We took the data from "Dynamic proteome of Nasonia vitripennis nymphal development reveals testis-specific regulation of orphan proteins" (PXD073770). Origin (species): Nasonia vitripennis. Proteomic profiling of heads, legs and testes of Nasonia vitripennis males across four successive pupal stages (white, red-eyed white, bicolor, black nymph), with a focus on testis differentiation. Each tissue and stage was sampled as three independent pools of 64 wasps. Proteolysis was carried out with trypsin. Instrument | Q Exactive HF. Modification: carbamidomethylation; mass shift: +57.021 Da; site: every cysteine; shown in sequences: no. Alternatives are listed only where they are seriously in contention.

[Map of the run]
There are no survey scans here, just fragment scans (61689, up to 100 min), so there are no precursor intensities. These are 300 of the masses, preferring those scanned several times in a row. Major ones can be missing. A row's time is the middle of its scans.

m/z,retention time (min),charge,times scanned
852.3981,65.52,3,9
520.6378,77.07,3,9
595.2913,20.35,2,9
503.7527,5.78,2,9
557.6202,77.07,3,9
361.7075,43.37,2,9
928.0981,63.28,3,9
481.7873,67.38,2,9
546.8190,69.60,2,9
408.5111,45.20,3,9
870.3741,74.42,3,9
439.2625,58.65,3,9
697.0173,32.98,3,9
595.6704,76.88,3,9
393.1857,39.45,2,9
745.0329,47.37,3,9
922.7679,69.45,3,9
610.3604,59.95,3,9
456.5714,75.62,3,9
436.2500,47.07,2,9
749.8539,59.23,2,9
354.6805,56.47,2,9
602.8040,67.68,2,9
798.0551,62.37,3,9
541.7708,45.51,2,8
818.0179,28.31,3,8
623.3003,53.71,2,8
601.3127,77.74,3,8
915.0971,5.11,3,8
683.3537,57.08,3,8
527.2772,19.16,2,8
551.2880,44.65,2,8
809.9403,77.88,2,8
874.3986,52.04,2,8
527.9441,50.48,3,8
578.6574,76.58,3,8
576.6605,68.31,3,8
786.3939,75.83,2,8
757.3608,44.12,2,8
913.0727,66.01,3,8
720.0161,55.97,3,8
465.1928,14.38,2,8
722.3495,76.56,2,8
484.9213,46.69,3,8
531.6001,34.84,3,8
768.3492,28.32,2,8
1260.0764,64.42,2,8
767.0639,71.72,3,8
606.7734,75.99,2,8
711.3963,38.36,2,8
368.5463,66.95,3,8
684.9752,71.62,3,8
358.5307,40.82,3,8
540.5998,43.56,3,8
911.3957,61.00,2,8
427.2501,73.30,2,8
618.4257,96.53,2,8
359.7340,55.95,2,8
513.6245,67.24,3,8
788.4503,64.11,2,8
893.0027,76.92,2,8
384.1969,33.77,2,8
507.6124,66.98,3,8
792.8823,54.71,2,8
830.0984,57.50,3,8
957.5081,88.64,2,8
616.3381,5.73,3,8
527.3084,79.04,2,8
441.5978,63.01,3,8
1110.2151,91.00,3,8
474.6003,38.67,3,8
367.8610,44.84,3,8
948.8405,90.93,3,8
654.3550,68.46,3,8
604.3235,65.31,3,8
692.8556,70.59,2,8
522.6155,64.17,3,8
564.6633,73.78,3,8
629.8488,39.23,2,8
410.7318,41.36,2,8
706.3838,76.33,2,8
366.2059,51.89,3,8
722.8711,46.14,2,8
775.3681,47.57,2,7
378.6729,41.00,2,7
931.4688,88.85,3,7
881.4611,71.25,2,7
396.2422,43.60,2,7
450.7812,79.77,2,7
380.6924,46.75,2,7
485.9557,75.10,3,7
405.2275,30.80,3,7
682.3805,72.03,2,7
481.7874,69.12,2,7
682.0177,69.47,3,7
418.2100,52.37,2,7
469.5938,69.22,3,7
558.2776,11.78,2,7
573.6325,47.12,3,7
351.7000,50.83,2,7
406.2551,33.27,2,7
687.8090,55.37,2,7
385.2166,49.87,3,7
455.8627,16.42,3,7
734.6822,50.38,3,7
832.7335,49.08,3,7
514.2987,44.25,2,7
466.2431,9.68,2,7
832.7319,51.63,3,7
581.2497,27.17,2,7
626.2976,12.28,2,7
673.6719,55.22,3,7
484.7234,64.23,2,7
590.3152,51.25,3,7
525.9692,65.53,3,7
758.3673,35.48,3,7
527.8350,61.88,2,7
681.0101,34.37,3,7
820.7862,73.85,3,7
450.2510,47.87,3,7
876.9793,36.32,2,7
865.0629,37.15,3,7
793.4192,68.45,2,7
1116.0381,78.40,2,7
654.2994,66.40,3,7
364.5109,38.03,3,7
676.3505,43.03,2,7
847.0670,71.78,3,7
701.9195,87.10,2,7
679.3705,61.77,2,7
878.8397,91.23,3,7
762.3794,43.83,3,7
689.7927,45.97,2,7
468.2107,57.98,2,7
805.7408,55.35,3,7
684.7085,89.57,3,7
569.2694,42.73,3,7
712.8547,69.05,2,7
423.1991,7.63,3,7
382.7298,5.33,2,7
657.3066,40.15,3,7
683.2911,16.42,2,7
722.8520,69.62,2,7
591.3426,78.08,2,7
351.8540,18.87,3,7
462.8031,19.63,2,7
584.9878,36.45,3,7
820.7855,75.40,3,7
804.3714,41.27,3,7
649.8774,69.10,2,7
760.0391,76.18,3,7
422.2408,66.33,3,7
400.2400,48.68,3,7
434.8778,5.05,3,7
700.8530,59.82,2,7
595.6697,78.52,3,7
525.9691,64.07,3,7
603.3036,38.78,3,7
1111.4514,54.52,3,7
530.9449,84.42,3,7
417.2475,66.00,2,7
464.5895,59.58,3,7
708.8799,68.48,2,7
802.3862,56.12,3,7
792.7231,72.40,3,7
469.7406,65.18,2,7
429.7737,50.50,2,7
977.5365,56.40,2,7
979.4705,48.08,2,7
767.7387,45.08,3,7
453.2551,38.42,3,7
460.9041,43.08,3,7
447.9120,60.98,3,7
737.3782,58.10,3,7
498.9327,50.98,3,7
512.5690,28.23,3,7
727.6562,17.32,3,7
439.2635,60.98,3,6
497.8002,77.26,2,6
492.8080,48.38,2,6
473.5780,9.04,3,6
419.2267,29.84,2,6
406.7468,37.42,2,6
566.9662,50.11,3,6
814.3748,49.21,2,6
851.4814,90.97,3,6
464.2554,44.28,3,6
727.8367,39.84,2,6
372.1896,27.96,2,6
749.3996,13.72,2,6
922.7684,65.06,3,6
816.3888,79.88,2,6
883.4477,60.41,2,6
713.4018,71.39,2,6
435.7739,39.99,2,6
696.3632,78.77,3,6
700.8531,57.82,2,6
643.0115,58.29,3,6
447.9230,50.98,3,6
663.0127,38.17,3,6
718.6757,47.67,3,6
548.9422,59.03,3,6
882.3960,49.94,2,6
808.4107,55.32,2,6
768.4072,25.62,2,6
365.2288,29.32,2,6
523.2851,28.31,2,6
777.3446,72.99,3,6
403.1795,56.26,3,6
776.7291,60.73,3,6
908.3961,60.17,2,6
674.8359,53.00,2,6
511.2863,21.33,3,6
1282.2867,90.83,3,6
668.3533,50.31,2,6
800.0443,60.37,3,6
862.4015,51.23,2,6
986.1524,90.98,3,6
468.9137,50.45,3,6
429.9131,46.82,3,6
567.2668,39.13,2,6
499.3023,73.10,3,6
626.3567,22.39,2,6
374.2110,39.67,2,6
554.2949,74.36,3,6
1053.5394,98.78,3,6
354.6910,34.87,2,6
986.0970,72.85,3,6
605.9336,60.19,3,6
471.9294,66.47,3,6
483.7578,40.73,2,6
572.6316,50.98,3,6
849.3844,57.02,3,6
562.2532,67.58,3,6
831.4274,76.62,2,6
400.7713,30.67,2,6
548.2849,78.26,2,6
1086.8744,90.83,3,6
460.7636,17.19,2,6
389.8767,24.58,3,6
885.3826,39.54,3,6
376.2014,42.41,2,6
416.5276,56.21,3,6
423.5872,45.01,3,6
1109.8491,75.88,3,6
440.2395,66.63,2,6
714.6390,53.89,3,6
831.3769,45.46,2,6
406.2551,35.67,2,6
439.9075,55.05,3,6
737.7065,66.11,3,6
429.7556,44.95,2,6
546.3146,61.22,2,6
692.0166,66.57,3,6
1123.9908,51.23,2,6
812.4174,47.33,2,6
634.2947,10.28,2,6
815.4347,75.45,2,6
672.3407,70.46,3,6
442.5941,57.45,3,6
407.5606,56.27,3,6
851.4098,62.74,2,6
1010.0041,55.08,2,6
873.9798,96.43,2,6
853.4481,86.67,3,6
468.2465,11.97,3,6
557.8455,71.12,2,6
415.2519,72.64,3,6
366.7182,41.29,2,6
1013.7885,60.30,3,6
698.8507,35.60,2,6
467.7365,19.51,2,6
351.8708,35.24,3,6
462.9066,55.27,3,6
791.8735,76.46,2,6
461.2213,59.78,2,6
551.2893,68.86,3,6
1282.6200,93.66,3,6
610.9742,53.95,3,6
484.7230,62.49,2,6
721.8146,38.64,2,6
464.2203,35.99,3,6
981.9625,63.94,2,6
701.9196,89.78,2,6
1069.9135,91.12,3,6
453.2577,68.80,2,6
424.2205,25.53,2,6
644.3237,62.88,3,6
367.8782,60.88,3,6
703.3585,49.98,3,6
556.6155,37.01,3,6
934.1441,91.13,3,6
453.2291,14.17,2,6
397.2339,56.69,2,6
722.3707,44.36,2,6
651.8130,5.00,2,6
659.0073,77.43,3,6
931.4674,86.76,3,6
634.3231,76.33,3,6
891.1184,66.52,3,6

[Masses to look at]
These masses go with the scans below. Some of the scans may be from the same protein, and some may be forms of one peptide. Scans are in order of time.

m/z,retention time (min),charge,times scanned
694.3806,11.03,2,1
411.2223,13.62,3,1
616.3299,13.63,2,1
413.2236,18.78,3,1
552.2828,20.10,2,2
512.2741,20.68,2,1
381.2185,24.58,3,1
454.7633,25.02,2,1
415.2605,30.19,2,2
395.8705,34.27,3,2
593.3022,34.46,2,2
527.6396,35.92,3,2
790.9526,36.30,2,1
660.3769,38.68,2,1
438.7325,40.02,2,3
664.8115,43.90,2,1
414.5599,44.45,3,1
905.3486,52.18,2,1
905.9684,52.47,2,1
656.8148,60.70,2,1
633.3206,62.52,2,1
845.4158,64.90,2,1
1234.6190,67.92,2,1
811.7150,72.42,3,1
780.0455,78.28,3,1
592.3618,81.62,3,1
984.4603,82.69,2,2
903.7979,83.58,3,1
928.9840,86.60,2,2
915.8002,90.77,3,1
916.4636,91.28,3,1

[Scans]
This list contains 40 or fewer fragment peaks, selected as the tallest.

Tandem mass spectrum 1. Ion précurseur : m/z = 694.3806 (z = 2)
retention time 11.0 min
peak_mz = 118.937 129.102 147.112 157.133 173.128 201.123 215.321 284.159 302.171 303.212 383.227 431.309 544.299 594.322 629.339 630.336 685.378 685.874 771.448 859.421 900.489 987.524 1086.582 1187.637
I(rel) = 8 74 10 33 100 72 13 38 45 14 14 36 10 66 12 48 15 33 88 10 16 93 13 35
Likeliest peptide: TVTVSEPQDKRK - 0.99
Fragment assignments: y_1 147.11, y_2 303.21, y_3 431.31, y_6 771.45, y_7 900.49, y_8 987.52, y_9 1086.58, y_10 1187.64, y_10++ 594.32, b_2 201.12, b_3 302.17, y_1-H2O 129.10, b_3-H2O 284.16, b_4-H2O 383.23, a_2 173.13, precursor-H2O++ 685.38, precursor-NH3++ 685.87

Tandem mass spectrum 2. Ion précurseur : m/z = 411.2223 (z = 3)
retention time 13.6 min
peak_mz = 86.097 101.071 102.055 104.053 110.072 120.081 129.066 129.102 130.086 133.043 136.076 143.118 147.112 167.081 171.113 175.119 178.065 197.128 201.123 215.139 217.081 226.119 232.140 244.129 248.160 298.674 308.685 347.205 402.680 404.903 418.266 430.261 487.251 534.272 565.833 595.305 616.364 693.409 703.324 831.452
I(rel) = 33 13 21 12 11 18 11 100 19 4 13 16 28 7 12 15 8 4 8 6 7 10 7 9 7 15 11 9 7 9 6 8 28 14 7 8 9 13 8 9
Likeliest peptide: KTVTVSEPQDK - 0.99
Fragment assignments: y_1 147.11, y_4 487.25, y_4++ 244.13, y_6 703.32, b_4 430.26, b_6 616.36, b_6++ 308.69, y_1-H2O 129.10, y_1-NH3 130.09, b_10-H2O++ 534.27, immonium Q 101.07, immonium E 102.06

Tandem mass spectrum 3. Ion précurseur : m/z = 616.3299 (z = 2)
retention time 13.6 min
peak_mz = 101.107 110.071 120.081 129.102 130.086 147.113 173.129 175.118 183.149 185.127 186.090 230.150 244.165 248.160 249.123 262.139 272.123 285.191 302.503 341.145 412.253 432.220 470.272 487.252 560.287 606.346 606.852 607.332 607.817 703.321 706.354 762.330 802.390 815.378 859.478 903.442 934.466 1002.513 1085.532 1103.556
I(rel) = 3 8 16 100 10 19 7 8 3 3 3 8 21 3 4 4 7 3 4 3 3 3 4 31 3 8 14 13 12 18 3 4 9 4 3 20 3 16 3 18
The same neutral mass as scan 2, in a different charge state and at about the same time. The peaks in common include scan 2's y_1, y_4 and y_6.
Likeliest peptide: KTVTVSEPQDK - 0.99
Fragment assignments: y_1 147.11, y_2 262.14, y_4 487.25, y_6 703.32, y_7 802.39, y_8 903.44, y_9 1002.51, y_10 1103.56, b_2 230.15, b_10 1085.53, y_1-H2O 129.10, y_1-NH3 130.09, b_4-H2O 412.25, a_1 101.11, precursor-H2O++ 607.33, precursor-NH3++ 607.82, int(PQD) 341.15

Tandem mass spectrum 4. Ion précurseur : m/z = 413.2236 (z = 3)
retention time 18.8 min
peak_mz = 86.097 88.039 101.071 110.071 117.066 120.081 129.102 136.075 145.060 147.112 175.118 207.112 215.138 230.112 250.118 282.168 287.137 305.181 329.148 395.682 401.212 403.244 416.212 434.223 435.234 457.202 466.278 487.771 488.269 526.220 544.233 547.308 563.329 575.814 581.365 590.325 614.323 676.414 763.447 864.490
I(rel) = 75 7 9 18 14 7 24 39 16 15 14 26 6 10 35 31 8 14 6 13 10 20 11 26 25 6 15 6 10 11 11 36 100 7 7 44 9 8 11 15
Likeliest peptide: SGTQTSLPYRK - 0.99
Fragment assignments: y_1 147.11, y_3 466.28, y_4 563.33, y_4++ 282.17, y_5 676.41, y_6 763.45, y_7 864.49, y_9++ 547.31, y_10++ 575.81, b_2 145.06, y_1-H2O 129.10, y_8-H2O++ 487.77, y_8-NH3++ 488.27, b_5-H2O 457.20, b_6-H2O 544.23, a_2 117.07, int(TQ) 230.11, int(GTQ) 287.14, immonium L/I 86.10, immonium Q 101.07, immonium Y 136.08

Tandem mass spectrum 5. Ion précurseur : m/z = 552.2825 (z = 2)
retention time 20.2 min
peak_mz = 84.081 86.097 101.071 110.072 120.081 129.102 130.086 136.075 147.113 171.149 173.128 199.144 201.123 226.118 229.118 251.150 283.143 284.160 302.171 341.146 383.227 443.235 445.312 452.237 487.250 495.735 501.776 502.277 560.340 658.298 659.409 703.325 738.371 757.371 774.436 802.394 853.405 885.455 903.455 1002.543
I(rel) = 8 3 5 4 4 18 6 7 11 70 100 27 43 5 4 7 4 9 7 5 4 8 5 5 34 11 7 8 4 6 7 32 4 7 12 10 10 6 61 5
Relative to scan 2, this peptide measures about 128.09 Da lighter. The peaks in common include that scan's y_1, y_4 and y_6. Moved by the same mass: scan 2's b_4 to 302.17 (b_3 here).
Likeliest peptide: TVTVSEPQDK - 0.99
Fragment assignments: y_1 147.11, y_4 487.25, y_6 703.33, y_7 802.39, b_2 201.12, b_3 302.17, y_1-H2O 129.10, y_1-NH3 130.09, b_3-H2O 284.16, b_4-H2O 383.23, a_2 173.13, int(PQ) 226.12, int(PQD) 341.15, immonium K-NH3 84.08, immonium Q 101.07

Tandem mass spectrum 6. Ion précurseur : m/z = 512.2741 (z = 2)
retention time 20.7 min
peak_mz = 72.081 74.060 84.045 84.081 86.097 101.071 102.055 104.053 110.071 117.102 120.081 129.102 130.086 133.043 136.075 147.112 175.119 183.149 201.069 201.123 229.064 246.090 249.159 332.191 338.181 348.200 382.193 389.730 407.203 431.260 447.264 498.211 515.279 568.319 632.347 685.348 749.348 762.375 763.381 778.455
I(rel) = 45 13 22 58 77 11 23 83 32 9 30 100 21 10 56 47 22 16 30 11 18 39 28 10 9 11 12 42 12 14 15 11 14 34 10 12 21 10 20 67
Likeliest peptide: MNPIHVGQK - 0.99
Fragment assignments: y_1 147.11, y_3 332.19, y_4 431.26, y_5 568.32, y_7 778.46, y_7++ 389.73, b_2 246.09, y_1-H2O 129.10, y_1-NH3 130.09, b_2-NH3 229.06, int(PIH) 348.20, int(PIHVGQ) 632.35, immonium V 72.08, immonium Q-NH3 84.05, immonium K-NH3 84.08, immonium L/I 86.10, immonium Q 101.07, immonium M 104.05, immonium H 110.07

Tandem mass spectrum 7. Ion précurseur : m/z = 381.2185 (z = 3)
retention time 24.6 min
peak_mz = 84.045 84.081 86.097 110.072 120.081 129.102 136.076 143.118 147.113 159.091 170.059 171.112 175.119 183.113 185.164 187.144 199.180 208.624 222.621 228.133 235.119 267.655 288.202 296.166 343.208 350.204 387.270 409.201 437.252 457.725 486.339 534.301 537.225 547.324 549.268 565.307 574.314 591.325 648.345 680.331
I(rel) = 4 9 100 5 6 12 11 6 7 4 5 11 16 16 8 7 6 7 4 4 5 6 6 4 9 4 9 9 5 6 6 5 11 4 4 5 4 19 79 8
Likeliest peptide: unidentified
Several fragments fit a peptide of similar m/z: IGGPVYR (2+, m/z 381.22): b_2 171.11, y_1 175.12, b_3 228.13, y_3 437.25, y_4 534.30, y_5 591.33, y_6 648.35

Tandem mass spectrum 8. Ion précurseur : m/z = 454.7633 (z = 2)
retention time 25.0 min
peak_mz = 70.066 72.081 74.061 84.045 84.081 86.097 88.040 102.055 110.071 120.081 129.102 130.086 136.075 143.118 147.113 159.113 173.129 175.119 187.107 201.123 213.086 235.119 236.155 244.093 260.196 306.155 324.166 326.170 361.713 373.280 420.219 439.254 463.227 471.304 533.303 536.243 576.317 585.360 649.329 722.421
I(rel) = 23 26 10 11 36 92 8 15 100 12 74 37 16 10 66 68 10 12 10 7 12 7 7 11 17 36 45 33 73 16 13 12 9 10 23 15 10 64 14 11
Likeliest peptide: SVHPDILK - 0.99
Fragment assignments: y_1 147.11, y_2 260.20, y_3 373.28, y_5 585.36, y_6 722.42, y_6++ 361.71, b_2 187.11, b_3 324.17, b_5 536.24, b_6 649.33, y_1-H2O 129.10, y_1-NH3 130.09, b_3-H2O 306.16, a_2 159.11, int(PD) 213.09, int(HP) 235.12, int(PDI) 326.17, int(PDIL) 439.25, int(HPDI) 463.23, immonium P 70.07, immonium V 72.08, immonium K-NH3 84.08, immonium L/I 86.10, immonium D 88.04, immonium H 110.07

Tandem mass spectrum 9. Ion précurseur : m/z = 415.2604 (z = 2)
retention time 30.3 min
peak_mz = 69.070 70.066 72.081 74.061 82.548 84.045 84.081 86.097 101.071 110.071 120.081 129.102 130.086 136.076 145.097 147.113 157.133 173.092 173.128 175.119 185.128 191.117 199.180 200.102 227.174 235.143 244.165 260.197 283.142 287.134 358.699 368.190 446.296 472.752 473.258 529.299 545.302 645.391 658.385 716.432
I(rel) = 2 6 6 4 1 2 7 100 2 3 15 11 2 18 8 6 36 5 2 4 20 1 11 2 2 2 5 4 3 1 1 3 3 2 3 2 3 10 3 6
Likeliest peptide: IAAQSVLK - 0.99
Fragment assignments: y_1 147.11, y_2 260.20, y_4 446.30, y_6 645.39, y_7 716.43, b_2 185.13, y_1-H2O 129.10, y_1-NH3 130.09, a_2 157.13, int(AQ) 200.10, int(AQS) 287.13, immonium V 72.08, immonium Q-NH3 84.05, immonium K-NH3 84.08, immonium L/I 86.10, immonium Q 101.07

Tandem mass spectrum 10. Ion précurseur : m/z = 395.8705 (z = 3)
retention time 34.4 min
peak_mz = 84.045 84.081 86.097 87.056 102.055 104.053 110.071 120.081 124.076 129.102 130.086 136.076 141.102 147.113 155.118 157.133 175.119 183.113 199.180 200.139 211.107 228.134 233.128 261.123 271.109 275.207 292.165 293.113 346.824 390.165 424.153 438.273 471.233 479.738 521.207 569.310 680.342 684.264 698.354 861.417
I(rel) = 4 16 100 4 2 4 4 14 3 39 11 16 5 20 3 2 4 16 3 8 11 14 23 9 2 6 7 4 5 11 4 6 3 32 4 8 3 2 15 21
Likeliest peptide: INPYEMYKK - 0.99
Fragment assignments: y_1 147.11, y_2 275.21, y_3 438.27, y_4 569.31, y_5 698.35, y_6 861.42, y_7++ 479.74, b_2 228.13, y_1-H2O 129.10, y_1-NH3 130.09, y_5-H2O 680.34, b_2-NH3 211.11, a_2 200.14, int(PY-CO) 233.13, int(PY) 261.12, int(YK) 292.17, int(YE) 293.11, int(PYE) 390.17, int(YEM) 424.15, int(PYEM) 521.21, int(PYEMY) 684.26, immonium E-H2O 84.05, immonium K-NH3 84.08, immonium L/I 86.10, immonium N 87.06, immonium E 102.06, immonium M 104.05, immonium Y 136.08

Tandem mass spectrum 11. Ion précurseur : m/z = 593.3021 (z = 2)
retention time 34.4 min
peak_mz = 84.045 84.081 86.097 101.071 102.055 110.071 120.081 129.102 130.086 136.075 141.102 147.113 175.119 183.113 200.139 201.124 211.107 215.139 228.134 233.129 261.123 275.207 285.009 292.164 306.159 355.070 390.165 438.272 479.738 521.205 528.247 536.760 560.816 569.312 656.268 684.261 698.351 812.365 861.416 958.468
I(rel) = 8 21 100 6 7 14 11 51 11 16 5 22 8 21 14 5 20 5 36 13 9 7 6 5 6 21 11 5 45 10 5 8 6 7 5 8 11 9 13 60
Same neutral mass as scan 10, in a different charge state and at about the same time. Shared peaks include that scan's b_2, y_1, y_2, y_3, y_4, y_5, y_6 and y_7++.
Likeliest peptide: INPYEMYKK - 0.99
Fragment assignments: y_1 147.11, y_2 275.21, y_3 438.27, y_4 569.31, y_5 698.35, y_6 861.42, y_7 958.47, y_7++ 479.74, y_8++ 536.76, b_2 228.13, y_1-H2O 129.10, y_1-NH3 130.09, y_8-NH3++ 528.25, b_2-NH3 211.11, a_2 200.14, int(PY-CO) 233.13, int(PY) 261.12, int(YK) 292.16, int(PYE) 390.17, int(PYEM) 521.21, int(PYEMYK) 812.37, immonium E-H2O 84.05, immonium K-NH3 84.08, immonium L/I 86.10, immonium E 102.06, immonium Y 136.08

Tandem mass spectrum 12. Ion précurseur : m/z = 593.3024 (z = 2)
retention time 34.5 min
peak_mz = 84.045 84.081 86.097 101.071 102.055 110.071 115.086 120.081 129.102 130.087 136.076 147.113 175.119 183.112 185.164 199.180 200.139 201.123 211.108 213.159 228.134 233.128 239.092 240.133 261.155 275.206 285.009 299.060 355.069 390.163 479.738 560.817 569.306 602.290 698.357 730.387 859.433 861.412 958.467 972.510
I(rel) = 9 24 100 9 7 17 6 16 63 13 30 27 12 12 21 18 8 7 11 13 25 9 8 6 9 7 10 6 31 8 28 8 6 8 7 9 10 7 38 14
The same neutral mass as scan 10, at another charge and at about the same time. Recurring here: scan 10's b_2, y_1, y_2, y_4, y_5, y_6 and y_7++.
Likeliest peptide: INPYEMYKK - 0.99
Fragment assignments: y_1 147.11, y_2 275.21, y_4 569.31, y_5 698.36, y_6 861.41, y_7 958.47, y_7++ 479.74, b_2 228.13, y_1-H2O 129.10, y_1-NH3 130.09, b_2-NH3 211.11, a_2 200.14, int(PYE) 390.16, immonium E-H2O 84.05, immonium K-NH3 84.08, immonium L/I 86.10, immonium E 102.06, immonium Y 136.08

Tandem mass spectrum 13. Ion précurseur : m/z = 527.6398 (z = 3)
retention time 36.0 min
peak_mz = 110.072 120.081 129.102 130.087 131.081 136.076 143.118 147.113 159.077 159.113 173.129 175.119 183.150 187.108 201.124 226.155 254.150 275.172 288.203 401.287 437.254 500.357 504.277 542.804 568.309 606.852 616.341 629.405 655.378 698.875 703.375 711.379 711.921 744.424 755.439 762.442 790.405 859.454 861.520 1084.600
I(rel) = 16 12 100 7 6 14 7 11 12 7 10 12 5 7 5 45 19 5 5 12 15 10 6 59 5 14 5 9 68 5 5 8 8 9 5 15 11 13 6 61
Likeliest peptide: ASIPKPKDDEVLIR - 0.99
Fragment assignments: y_1 175.12, y_2 288.20, y_3 401.29, y_4 500.36, y_5 629.41, y_6 744.42, y_7 859.45, y_9 1084.60, y_9++ 542.80, y_10++ 606.85, y_11++ 655.38, y_11+++ 437.25, y_12++ 711.92, y_13++ 755.44, b_2 159.08, b_3-H2O 254.15, a_2 131.08, int(SI-CO) 173.13, int(SI) 201.12, int(PK) 226.16

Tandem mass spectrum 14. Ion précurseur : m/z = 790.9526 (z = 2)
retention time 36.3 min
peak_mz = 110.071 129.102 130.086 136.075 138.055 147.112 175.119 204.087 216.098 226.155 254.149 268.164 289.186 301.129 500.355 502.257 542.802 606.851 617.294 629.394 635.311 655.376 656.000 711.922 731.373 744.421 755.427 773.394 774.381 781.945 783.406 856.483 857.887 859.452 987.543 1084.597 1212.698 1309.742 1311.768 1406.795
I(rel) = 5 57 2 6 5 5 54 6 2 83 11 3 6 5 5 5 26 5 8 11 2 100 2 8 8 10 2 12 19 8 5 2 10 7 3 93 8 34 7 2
Same neutral mass as scan 13, at another charge and at about the same time. Shared peaks include that scan's y_6, y_7, y_9, y_9++, y_10++, y_11++, y_12++ and y_13++.
Likeliest peptide: ASIPKPKDDEVLIR - 0.99
Fragment assignments: y_1 175.12, y_4 500.36, y_5 629.39, y_6 744.42, y_7 859.45, y_8 987.54, y_9 1084.60, y_9++ 542.80, y_10 1212.70, y_10++ 606.85, y_11 1309.74, y_11++ 655.38, y_12++ 711.92, y_13++ 755.43, b_13 1406.80, b_3-H2O 254.15, precursor-H2O++ 781.95, int(PK) 226.16

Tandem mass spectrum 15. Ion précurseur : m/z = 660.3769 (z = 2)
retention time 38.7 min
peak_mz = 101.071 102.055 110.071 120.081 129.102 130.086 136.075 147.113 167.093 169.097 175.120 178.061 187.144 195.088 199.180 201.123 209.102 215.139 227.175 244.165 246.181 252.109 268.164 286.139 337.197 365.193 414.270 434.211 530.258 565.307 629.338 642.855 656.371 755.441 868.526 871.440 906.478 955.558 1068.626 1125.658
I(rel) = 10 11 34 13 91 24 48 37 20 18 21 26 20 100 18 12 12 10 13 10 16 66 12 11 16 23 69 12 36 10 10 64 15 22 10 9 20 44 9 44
Likeliest peptide: GHGISIVNGAPAVK - 0.99
Fragment assignments: y_1 147.11, y_2 246.18, y_4 414.27, y_7 656.37, y_8 755.44, y_9 868.53, y_10 955.56, y_12 1125.66, b_2 195.09, b_3 252.11, b_4 365.19, b_6 565.31, b_10 906.48, y_1-H2O 129.10, y_1-NH3 130.09, b_5-H2O 434.21, a_2 167.09, a_4 337.20, int(AP) 169.10, int(IS) 201.12, int(PAV) 268.16, immonium H 110.07

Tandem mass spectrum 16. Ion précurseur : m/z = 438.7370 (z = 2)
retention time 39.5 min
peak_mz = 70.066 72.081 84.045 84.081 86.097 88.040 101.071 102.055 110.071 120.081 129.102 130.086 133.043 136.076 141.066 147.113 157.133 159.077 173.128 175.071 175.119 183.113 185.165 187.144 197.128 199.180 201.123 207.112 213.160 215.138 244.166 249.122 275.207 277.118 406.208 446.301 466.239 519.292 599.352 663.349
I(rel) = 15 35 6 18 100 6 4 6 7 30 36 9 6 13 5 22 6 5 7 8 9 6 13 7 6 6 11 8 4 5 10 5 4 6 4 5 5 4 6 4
Likeliest peptide: DSDIISVK - 0.90
Fragment assignments: y_1 147.11, y_4 446.30, y_1-H2O 129.10, y_1-NH3 130.09, y_4-NH3++ 215.14, a_1 88.04, a_2 175.07, immonium V 72.08, immonium K-NH3 84.08, immonium L/I 86.10

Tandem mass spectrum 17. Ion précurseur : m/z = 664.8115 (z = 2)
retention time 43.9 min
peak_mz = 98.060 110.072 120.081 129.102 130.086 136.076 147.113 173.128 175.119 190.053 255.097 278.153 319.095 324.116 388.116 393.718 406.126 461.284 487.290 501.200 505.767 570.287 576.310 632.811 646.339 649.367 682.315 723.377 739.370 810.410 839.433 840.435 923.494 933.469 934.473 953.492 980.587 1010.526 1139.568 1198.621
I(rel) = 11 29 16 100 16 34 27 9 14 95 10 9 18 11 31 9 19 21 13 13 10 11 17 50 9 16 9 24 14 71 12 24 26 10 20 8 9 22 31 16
Likeliest peptide: (ac)-M(ox)ESLSFDASRK - 0.99
Fragment assignments: y_1 147.11, y_4 461.28, y_5 576.31, y_6 723.38, y_7 810.41, y_8 923.49, y_9 1010.53, y_9++ 505.77, y_10 1139.57, y_10++ 570.29, b_1 190.05, b_2 319.10, b_3 406.13, y_1-H2O 129.10, y_1-NH3 130.09, b_2-CH4SO 255.10, b_3-H2O 388.12, b_4-H2O 501.20, precursor-CH4SO++ 632.81, immonium F 120.08

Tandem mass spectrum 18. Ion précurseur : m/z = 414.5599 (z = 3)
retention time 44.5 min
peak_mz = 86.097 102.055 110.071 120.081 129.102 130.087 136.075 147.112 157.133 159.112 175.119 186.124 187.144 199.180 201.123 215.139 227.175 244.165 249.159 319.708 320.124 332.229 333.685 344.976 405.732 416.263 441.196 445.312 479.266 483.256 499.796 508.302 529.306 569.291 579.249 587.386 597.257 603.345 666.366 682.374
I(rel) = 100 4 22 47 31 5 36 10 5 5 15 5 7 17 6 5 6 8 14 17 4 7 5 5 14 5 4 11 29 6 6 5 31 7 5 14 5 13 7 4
Likeliest peptide: LYDLAHPGLSR - 0.90
Fragment assignments: y_1 175.12, y_5 529.31, y_6 666.37, y_6++ 333.69, y_9++ 483.26, a_2 249.16, int(LS) 201.12, immonium L/I 86.10, immonium H 110.07, immonium Y 136.08
Likely also present: KLPDDLLLGKK (3+, m/z 413.93): y_1 147.11, y_3 332.23, y_4 445.31, b_5 569.29, b_6 682.37

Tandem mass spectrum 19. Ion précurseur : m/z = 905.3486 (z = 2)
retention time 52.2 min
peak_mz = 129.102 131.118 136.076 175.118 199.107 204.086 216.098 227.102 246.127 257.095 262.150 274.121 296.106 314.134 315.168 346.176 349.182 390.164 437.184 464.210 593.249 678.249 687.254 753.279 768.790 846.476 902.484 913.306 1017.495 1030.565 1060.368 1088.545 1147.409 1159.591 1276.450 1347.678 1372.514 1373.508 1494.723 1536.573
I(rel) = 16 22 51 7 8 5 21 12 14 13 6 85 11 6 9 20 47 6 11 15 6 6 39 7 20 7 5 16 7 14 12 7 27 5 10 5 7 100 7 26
Likeliest peptide: not identified

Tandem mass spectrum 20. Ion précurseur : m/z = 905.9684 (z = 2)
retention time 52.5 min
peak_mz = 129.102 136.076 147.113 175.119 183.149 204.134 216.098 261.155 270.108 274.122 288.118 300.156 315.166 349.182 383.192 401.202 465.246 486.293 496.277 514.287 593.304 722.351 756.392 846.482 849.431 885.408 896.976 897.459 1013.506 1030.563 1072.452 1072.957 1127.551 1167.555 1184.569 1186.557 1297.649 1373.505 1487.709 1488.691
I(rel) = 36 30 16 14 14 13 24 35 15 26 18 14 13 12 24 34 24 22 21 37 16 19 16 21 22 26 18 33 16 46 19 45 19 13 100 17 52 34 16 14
Likeliest peptide: IGETLIGNKYEQGFGGK - 0.99
Fragment assignments: y_1 147.11, y_2 204.13, y_3 261.16, y_5 465.25, y_6 593.30, y_7 722.35, y_8 885.41, y_9 1013.51, y_10 1127.55, y_11 1184.57, y_12 1297.65, y_14++ 756.39, y_16++ 849.43, b_3 300.16, b_4 401.20, b_5 514.29, y_1-H2O 129.10, y_11-NH3 1167.56, b_4-H2O 383.19, b_5-H2O 496.28, a_5 486.29, precursor-H2O++ 896.98, precursor-NH3++ 897.46, int(GET-H2O) 270.11, int(GET) 288.12, immonium Y 136.08

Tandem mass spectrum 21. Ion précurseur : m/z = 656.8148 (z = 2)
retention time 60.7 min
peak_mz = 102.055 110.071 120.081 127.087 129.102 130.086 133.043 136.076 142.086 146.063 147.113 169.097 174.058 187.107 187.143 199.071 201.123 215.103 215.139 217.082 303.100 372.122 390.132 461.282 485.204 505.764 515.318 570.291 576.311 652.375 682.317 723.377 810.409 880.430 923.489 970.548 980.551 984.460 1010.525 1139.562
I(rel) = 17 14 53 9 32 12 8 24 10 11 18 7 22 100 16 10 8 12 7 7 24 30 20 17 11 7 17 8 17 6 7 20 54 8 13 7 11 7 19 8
Compared with scan 17, the neutral mass is about 15.99 Da lighter. The peaks in common include scan 17's y_5, y_6, y_7, y_8, y_9, y_9++, y_10 and y_10++. Moved by the same mass: scan 17's b_1 to 174.06, b_2 to 303.10, b_3 to 390.13.
Likeliest peptide: (ac)-MESLSFDASRK - 0.99
Fragment assignments: y_1 147.11, y_4 461.28, y_5 576.31, y_6 723.38, y_7 810.41, y_8 923.49, y_9 1010.53, y_9++ 505.76, y_10 1139.56, y_10++ 570.29, b_1 174.06, b_2 303.10, b_3 390.13, y_1-H2O 129.10, y_1-NH3 130.09, b_3-H2O 372.12, b_4-H2O 485.20, a_1 146.06, int(ES-H2O) 199.07, int(SL) 201.12, int(ES) 217.08, immonium E 102.06, immonium F 120.08

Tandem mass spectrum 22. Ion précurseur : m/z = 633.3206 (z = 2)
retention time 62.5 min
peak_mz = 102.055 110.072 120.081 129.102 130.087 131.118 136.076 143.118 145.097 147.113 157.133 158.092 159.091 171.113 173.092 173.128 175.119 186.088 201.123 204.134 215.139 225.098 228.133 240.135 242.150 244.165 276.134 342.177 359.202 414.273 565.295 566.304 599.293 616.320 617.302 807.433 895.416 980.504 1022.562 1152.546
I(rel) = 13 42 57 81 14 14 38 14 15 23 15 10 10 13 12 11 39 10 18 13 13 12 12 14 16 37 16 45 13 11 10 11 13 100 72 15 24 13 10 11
Likeliest peptide: ISGITDEDFIR - 0.90
Fragment assignments: y_1 175.12, y_7 895.42, y_10 1152.55, b_2 201.12, y_1-NH3 158.09, b_3-H2O 240.14, a_2 173.13, immonium E 102.06, immonium F 120.08

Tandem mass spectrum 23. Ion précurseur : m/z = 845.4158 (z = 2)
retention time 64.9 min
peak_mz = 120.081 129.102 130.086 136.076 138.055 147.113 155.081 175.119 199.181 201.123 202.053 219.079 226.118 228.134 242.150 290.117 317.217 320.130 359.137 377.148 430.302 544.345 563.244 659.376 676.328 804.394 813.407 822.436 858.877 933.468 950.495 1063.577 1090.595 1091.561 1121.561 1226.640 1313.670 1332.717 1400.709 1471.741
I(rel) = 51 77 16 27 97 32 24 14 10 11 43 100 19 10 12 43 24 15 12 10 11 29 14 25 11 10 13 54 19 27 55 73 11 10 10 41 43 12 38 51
Likeliest peptide: AM(ox)ASSYLQYDNLGIK - 0.99
Fragment assignments: y_1 147.11, y_3 317.22, y_4 430.30, y_5 544.35, y_6 659.38, y_7 822.44, y_8 950.50, y_9 1063.58, y_10 1226.64, y_11 1313.67, y_12 1400.71, y_13 1471.74, b_2 219.08, b_3 290.12, b_4 377.15, y_1-H2O 129.10, y_1-NH3 130.09, y_8-NH3 933.47, b_2-CH4SO 155.08, b_3-CH4SO 226.12, b_4-H2O 359.14, b_6-CH4SO 563.24, b_7-CH4SO 676.33, precursor-CH4SO++ 813.41, int(NL) 228.13, int(LQ) 242.15, immonium Y 136.08

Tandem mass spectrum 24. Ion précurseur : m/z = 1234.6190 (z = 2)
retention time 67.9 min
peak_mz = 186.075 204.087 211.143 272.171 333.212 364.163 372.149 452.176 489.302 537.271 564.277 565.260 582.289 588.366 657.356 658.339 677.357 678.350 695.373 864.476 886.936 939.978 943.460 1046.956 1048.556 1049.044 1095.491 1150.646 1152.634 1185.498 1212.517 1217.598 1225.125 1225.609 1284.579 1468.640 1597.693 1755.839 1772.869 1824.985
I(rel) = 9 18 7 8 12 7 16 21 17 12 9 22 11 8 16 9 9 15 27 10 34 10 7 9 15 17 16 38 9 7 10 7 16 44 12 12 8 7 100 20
Likeliest peptide: QNEPLIPGHEFCGTVEAVGVSVK isolated at M+1 - 0.90
Fragment assignments: y_3 333.21, y_5 489.30, y_6 588.37, y_17 1772.87, y_17++ 886.94, y_18++ 943.46, y_20++ 1048.56, b_3 372.15, b_5 582.29, b_6 695.37, y_17-NH3 1755.84, b_4-NH3 452.18, b_5-H2O 564.28, b_5-NH3 565.26, b_6-H2O 677.36, b_6-NH3 678.35, precursor-H2O++ 1225.13, precursor-NH3++ 1225.61, int(PL) 211.14

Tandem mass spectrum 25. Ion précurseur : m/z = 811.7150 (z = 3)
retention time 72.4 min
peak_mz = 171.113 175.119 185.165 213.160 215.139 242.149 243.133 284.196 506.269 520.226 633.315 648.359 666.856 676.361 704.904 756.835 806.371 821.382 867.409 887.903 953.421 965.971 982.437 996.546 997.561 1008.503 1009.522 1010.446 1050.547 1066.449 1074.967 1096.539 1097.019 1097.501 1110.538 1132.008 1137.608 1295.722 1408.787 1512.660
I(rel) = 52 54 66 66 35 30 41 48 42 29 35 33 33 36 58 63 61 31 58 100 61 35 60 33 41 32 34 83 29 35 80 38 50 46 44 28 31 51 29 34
Likeliest peptide: not identified
Several fragments fit a peptide of similar m/z: GLLENMYVCNQKDSFLNCAR (3+, m/z 811.38): b_2 171.11, y_1 175.12, b_3 284.20, y_4 520.23, y_5 633.32, b_7 821.38, y_7 867.41, y_8 982.44, y_9 1110.54, y_12 1512.66

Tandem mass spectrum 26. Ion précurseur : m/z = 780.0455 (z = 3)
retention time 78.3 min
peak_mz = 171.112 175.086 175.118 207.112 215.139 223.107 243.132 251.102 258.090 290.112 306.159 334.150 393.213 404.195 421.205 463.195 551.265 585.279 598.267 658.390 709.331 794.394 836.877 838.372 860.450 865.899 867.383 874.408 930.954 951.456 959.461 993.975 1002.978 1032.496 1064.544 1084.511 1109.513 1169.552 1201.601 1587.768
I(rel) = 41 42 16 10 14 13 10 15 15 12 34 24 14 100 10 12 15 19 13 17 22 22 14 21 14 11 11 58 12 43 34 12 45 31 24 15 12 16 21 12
Likeliest peptide: VAYSGICGTDLHILEGTFPCK - 0.99
Fragment assignments: y_3 404.20, y_4 551.27, y_6 709.33, y_7 838.37, y_8 951.46, y_9 1064.54, y_10 1201.60, y_14 1587.77, y_14++ 794.39, y_15++ 874.41, y_16++ 930.95, y_17++ 959.46, y_18++ 1002.98, y_19++ 1084.51, b_2 171.11, b_4 421.21, y_2-NH3 290.11, y_15-NH3++ 865.90, y_18-H2O++ 993.98, a_4 393.21, int(LE-CO) 215.14, int(YS-CO) 223.11, int(LE) 243.13, int(YS) 251.10, int(PC) 258.09

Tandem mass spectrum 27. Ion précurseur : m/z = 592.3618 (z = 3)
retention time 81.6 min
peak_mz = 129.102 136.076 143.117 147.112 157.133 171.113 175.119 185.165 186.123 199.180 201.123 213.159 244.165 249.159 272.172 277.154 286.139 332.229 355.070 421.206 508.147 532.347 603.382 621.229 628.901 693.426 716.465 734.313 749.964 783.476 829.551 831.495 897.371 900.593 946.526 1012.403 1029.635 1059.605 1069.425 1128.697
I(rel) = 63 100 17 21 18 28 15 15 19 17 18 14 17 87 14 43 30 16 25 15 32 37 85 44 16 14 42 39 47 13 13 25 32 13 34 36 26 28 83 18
Likeliest peptide: LYIEKVEALIASIGKK - 0.99
Fragment assignments: y_1 147.11, y_3 332.23, y_5 532.35, y_6 603.38, y_7 716.47, y_8 829.55, y_9 900.59, y_10 1029.64, y_11 1128.70, y_12++ 628.90, y_13++ 693.43, y_14++ 749.96, y_15++ 831.50, b_2 277.15, b_8 946.53, b_9 1059.61, y_1-H2O 129.10, a_2 249.16, int(IG-CO) 143.12, int(IG) 171.11, int(GK) 186.12, int(SI) 201.12, immonium Y 136.08

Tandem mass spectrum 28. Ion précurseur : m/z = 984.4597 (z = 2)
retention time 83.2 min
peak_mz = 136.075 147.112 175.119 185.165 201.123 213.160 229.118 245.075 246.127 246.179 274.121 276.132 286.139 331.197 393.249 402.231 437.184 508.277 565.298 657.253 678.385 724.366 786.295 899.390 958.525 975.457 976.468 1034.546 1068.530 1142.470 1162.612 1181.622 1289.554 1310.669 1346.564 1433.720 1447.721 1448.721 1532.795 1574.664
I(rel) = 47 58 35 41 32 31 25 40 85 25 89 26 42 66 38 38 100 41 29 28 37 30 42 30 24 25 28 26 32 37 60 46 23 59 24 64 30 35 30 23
Likeliest peptide: unassigned

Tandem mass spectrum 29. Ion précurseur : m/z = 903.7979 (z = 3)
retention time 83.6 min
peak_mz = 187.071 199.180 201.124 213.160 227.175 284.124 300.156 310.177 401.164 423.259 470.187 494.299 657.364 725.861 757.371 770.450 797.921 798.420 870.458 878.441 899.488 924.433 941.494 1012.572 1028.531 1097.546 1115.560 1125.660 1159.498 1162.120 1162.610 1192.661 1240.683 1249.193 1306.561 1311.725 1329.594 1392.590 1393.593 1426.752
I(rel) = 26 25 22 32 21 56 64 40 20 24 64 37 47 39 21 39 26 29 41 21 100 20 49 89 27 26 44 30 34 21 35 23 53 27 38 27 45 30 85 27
Likeliest peptide: AAEEVKELASSPADADLLELYALYK - 0.99
Fragment assignments: y_2 310.18, y_3 423.26, y_4 494.30, y_5 657.36, y_6 770.45, y_7 899.49, y_8 1012.57, y_9 1125.66, y_10 1240.68, y_11 1311.73, y_12 1426.75, y_14++ 797.92, b_4 401.16, b_7 757.37, b_8 870.46, b_9 941.49, b_10 1028.53, b_11 1115.56, b_11-H2O 1097.55, int(AD) 187.07, int(LL-CO) 199.18, int(LL) 227.18, int(PAD) 284.12, int(ADL) 300.16, int(PADAD) 470.19, y_14++ 13C 798.42

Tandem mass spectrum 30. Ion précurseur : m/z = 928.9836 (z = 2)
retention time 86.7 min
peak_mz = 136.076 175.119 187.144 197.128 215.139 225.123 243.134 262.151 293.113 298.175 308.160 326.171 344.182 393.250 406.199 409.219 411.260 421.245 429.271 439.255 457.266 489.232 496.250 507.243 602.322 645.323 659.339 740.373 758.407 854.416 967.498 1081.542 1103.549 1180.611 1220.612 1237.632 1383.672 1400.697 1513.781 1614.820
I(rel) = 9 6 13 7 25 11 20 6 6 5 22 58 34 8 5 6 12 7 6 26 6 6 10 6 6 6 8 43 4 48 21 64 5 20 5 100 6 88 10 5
Likeliest peptide: ELTIYGVNINPFSFSR - 0.99
Fragment assignments: y_1 175.12, y_2 262.15, y_3 409.22, y_4 496.25, y_6 740.37, y_7 854.42, y_8 967.50, y_9 1081.54, y_10 1180.61, y_11 1237.63, y_12 1400.70, y_13 1513.78, y_14 1614.82, b_2 243.13, b_3 344.18, b_4 457.27, y_11-NH3 1220.61, y_12-NH3 1383.67, b_2-H2O 225.12, b_3-H2O 326.17, b_4-H2O 439.26, b_5-H2O 602.32, b_6-H2O 659.34, b_7-H2O 758.41, a_2 215.14, a_4 429.27, immonium Y 136.08

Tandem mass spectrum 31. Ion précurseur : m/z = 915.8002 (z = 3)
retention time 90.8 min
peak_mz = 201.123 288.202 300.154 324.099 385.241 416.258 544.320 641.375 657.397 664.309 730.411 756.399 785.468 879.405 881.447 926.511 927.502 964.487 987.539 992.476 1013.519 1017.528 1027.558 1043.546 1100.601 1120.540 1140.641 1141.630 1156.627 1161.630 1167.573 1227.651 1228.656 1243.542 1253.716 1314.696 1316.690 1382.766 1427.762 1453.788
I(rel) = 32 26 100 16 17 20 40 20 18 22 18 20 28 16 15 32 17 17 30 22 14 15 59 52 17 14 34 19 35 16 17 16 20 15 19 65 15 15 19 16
Likeliest peptide: LADIFCVNETEAELITGIDHLMLK - 0.90
Fragment assignments: y_5 641.38, y_6 756.40, y_8 926.51, y_9 1027.56, y_10 1140.64, y_11 1253.72, y_12 1382.77, y_13 1453.79, y_18++ 1013.52, b_3 300.15, int(LITG) 385.24

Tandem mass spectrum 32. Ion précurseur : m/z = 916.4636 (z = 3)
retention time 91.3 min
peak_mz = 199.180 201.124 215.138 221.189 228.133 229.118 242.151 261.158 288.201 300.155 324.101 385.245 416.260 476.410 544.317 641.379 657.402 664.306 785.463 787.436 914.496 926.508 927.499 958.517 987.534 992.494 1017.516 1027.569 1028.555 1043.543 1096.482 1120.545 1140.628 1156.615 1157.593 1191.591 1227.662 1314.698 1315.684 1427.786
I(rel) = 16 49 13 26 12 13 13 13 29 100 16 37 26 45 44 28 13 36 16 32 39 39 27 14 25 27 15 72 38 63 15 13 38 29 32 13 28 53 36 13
Likeliest peptide: LADIFCVN(deam)ETEAELITGIDHLMLK isolated at M+1 - 0.40; alternatively LADIFCVNETEAELITGIDHLMLK isolated at M+2 - 0.20
Fragment assignments (first sequence): y_5 641.38, y_8 926.51, y_9 1027.57, y_10 1140.63, b_3 300.16, int(LITG) 385.25

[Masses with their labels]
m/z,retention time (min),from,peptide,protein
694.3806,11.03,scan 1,TVTVSEPQDKRK,Enoyl reductase (ER) domain-containing protein (A0A7M7QYC9)
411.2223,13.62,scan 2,KTVTVSEPQDK,Enoyl reductase (ER) domain-containing protein (A0A7M7QYC9)
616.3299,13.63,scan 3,KTVTVSEPQDK,Enoyl reductase (ER) domain-containing protein (A0A7M7QYC9)
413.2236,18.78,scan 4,SGTQTSLPYRK,Ribokinase (A0A7M7LIW0)
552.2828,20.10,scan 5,TVTVSEPQDK,Enoyl reductase (ER) domain-containing protein (A0A7M7QYC9)
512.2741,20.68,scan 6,MNPIHVGQK,Enoyl reductase (ER) domain-containing protein (A0A7M7QYC9)
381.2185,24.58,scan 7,not assigned,-
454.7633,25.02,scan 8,SVHPDILK,Ribokinase (A0A7M7LIW0)
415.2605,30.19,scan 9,IAAQSVLK,Ribokinase (A0A7M7LIW0)
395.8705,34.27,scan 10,INPYEMYKK,Enoyl reductase (ER) domain-containing protein (A0A7M7QYC9)
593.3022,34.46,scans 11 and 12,INPYEMYKK,Enoyl reductase (ER) domain-containing protein (A0A7M7QYC9)
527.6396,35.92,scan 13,ASIPKPKDDEVLIR,Enoyl reductase (ER) domain-containing protein (A0A7M7QYC9)
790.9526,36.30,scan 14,ASIPKPKDDEVLIR,Enoyl reductase (ER) domain-containing protein (A0A7M7QYC9)
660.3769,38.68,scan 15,GHGISIVNGAPAVK,Ribokinase (A0A7M7LIW0)
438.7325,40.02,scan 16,DSDIISVK,Neural-cadherin (A0A7M7QQV3)
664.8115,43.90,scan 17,(ac)-M(ox)ESLSFDASRK,Enoyl reductase (ER) domain-containing protein (A0A7M7QYC9)
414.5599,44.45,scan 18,LYDLAHPGLSR,Neural-cadherin (A0A7M7QQV3)
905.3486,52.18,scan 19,not assigned,-
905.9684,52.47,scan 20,IGETLIGNKYEQGFGGK,Ribokinase (A0A7M7LIW0)
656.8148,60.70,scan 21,(ac)-MESLSFDASRK,Enoyl reductase (ER) domain-containing protein (A0A7M7QYC9)
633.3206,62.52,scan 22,ISGITDEDFIR,Neural-cadherin (A0A7M7QQV3)
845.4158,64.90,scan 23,AM(ox)ASSYLQYDNLGIK,Enoyl reductase (ER) domain-containing protein (A0A7M7QYC9)
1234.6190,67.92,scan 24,QNEPLIPGHEFCGTVEAVGVSVK isolated at M+1,Enoyl reductase (ER) domain-containing protein (A0A7M7QYC9)
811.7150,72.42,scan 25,not assigned,-
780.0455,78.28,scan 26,VAYSGICGTDLHILEGTFPCK,Enoyl reductase (ER) domain-containing protein (A0A7M7QYC9)
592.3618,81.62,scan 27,LYIEKVEALIASIGKK,ACB domain-containing protein (A0A7M7H649)
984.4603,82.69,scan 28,not assigned,-
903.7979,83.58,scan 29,AAEEVKELASSPADADLLELYALYK,ACB domain-containing protein (A0A7M7H649)
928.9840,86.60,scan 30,ELTIYGVNINPFSFSR,Enoyl reductase (ER) domain-containing protein (A0A7M7QYC9)
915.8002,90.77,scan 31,LADIFCVNETEAELITGIDHLMLK,Ribokinase (A0A7M7LIW0)
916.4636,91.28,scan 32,LADIFCVN(deam)ETEAELITGIDHLMLK isolated at M+1 (only a guess),"Ribokinase (A0A7M7LIW0), if the peptide is right"

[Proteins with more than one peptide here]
- Scans 1, 2, 3, 5, 6, 10, 11, 12, 13, 14, 17, 21, 23, 24, 26 and 30: 11 peptides of Enoyl reductase (ER) domain-containing protein (100120535, A0A7M7QYC9). These scans cover residues 1-11, 18-75, 161-169, 193-205, 268-292 and 299-313 of its 339 residues.
- Scans 4, 8, 9, 15, 20 and 31: 6 peptides of Ribokinase (100115590, A0A7M7LIW0). These scans cover residues 25-41, 156-201 and 283-301 of its 309 residues. Scan 32 may belong here too.
- Scans 16, 18 and 22: 3 peptides of Neural-cadherin (A0A7M7QQV3). These scans cover residues 642-649, 2171-2181 and 2550-2560 of its 3071 residues.
- Scans 27 and 29: 2 peptides of ACB domain-containing protein (103315286, A0A7M7H649). These scans cover residues 10-34 and 74-89 of its 89 residues.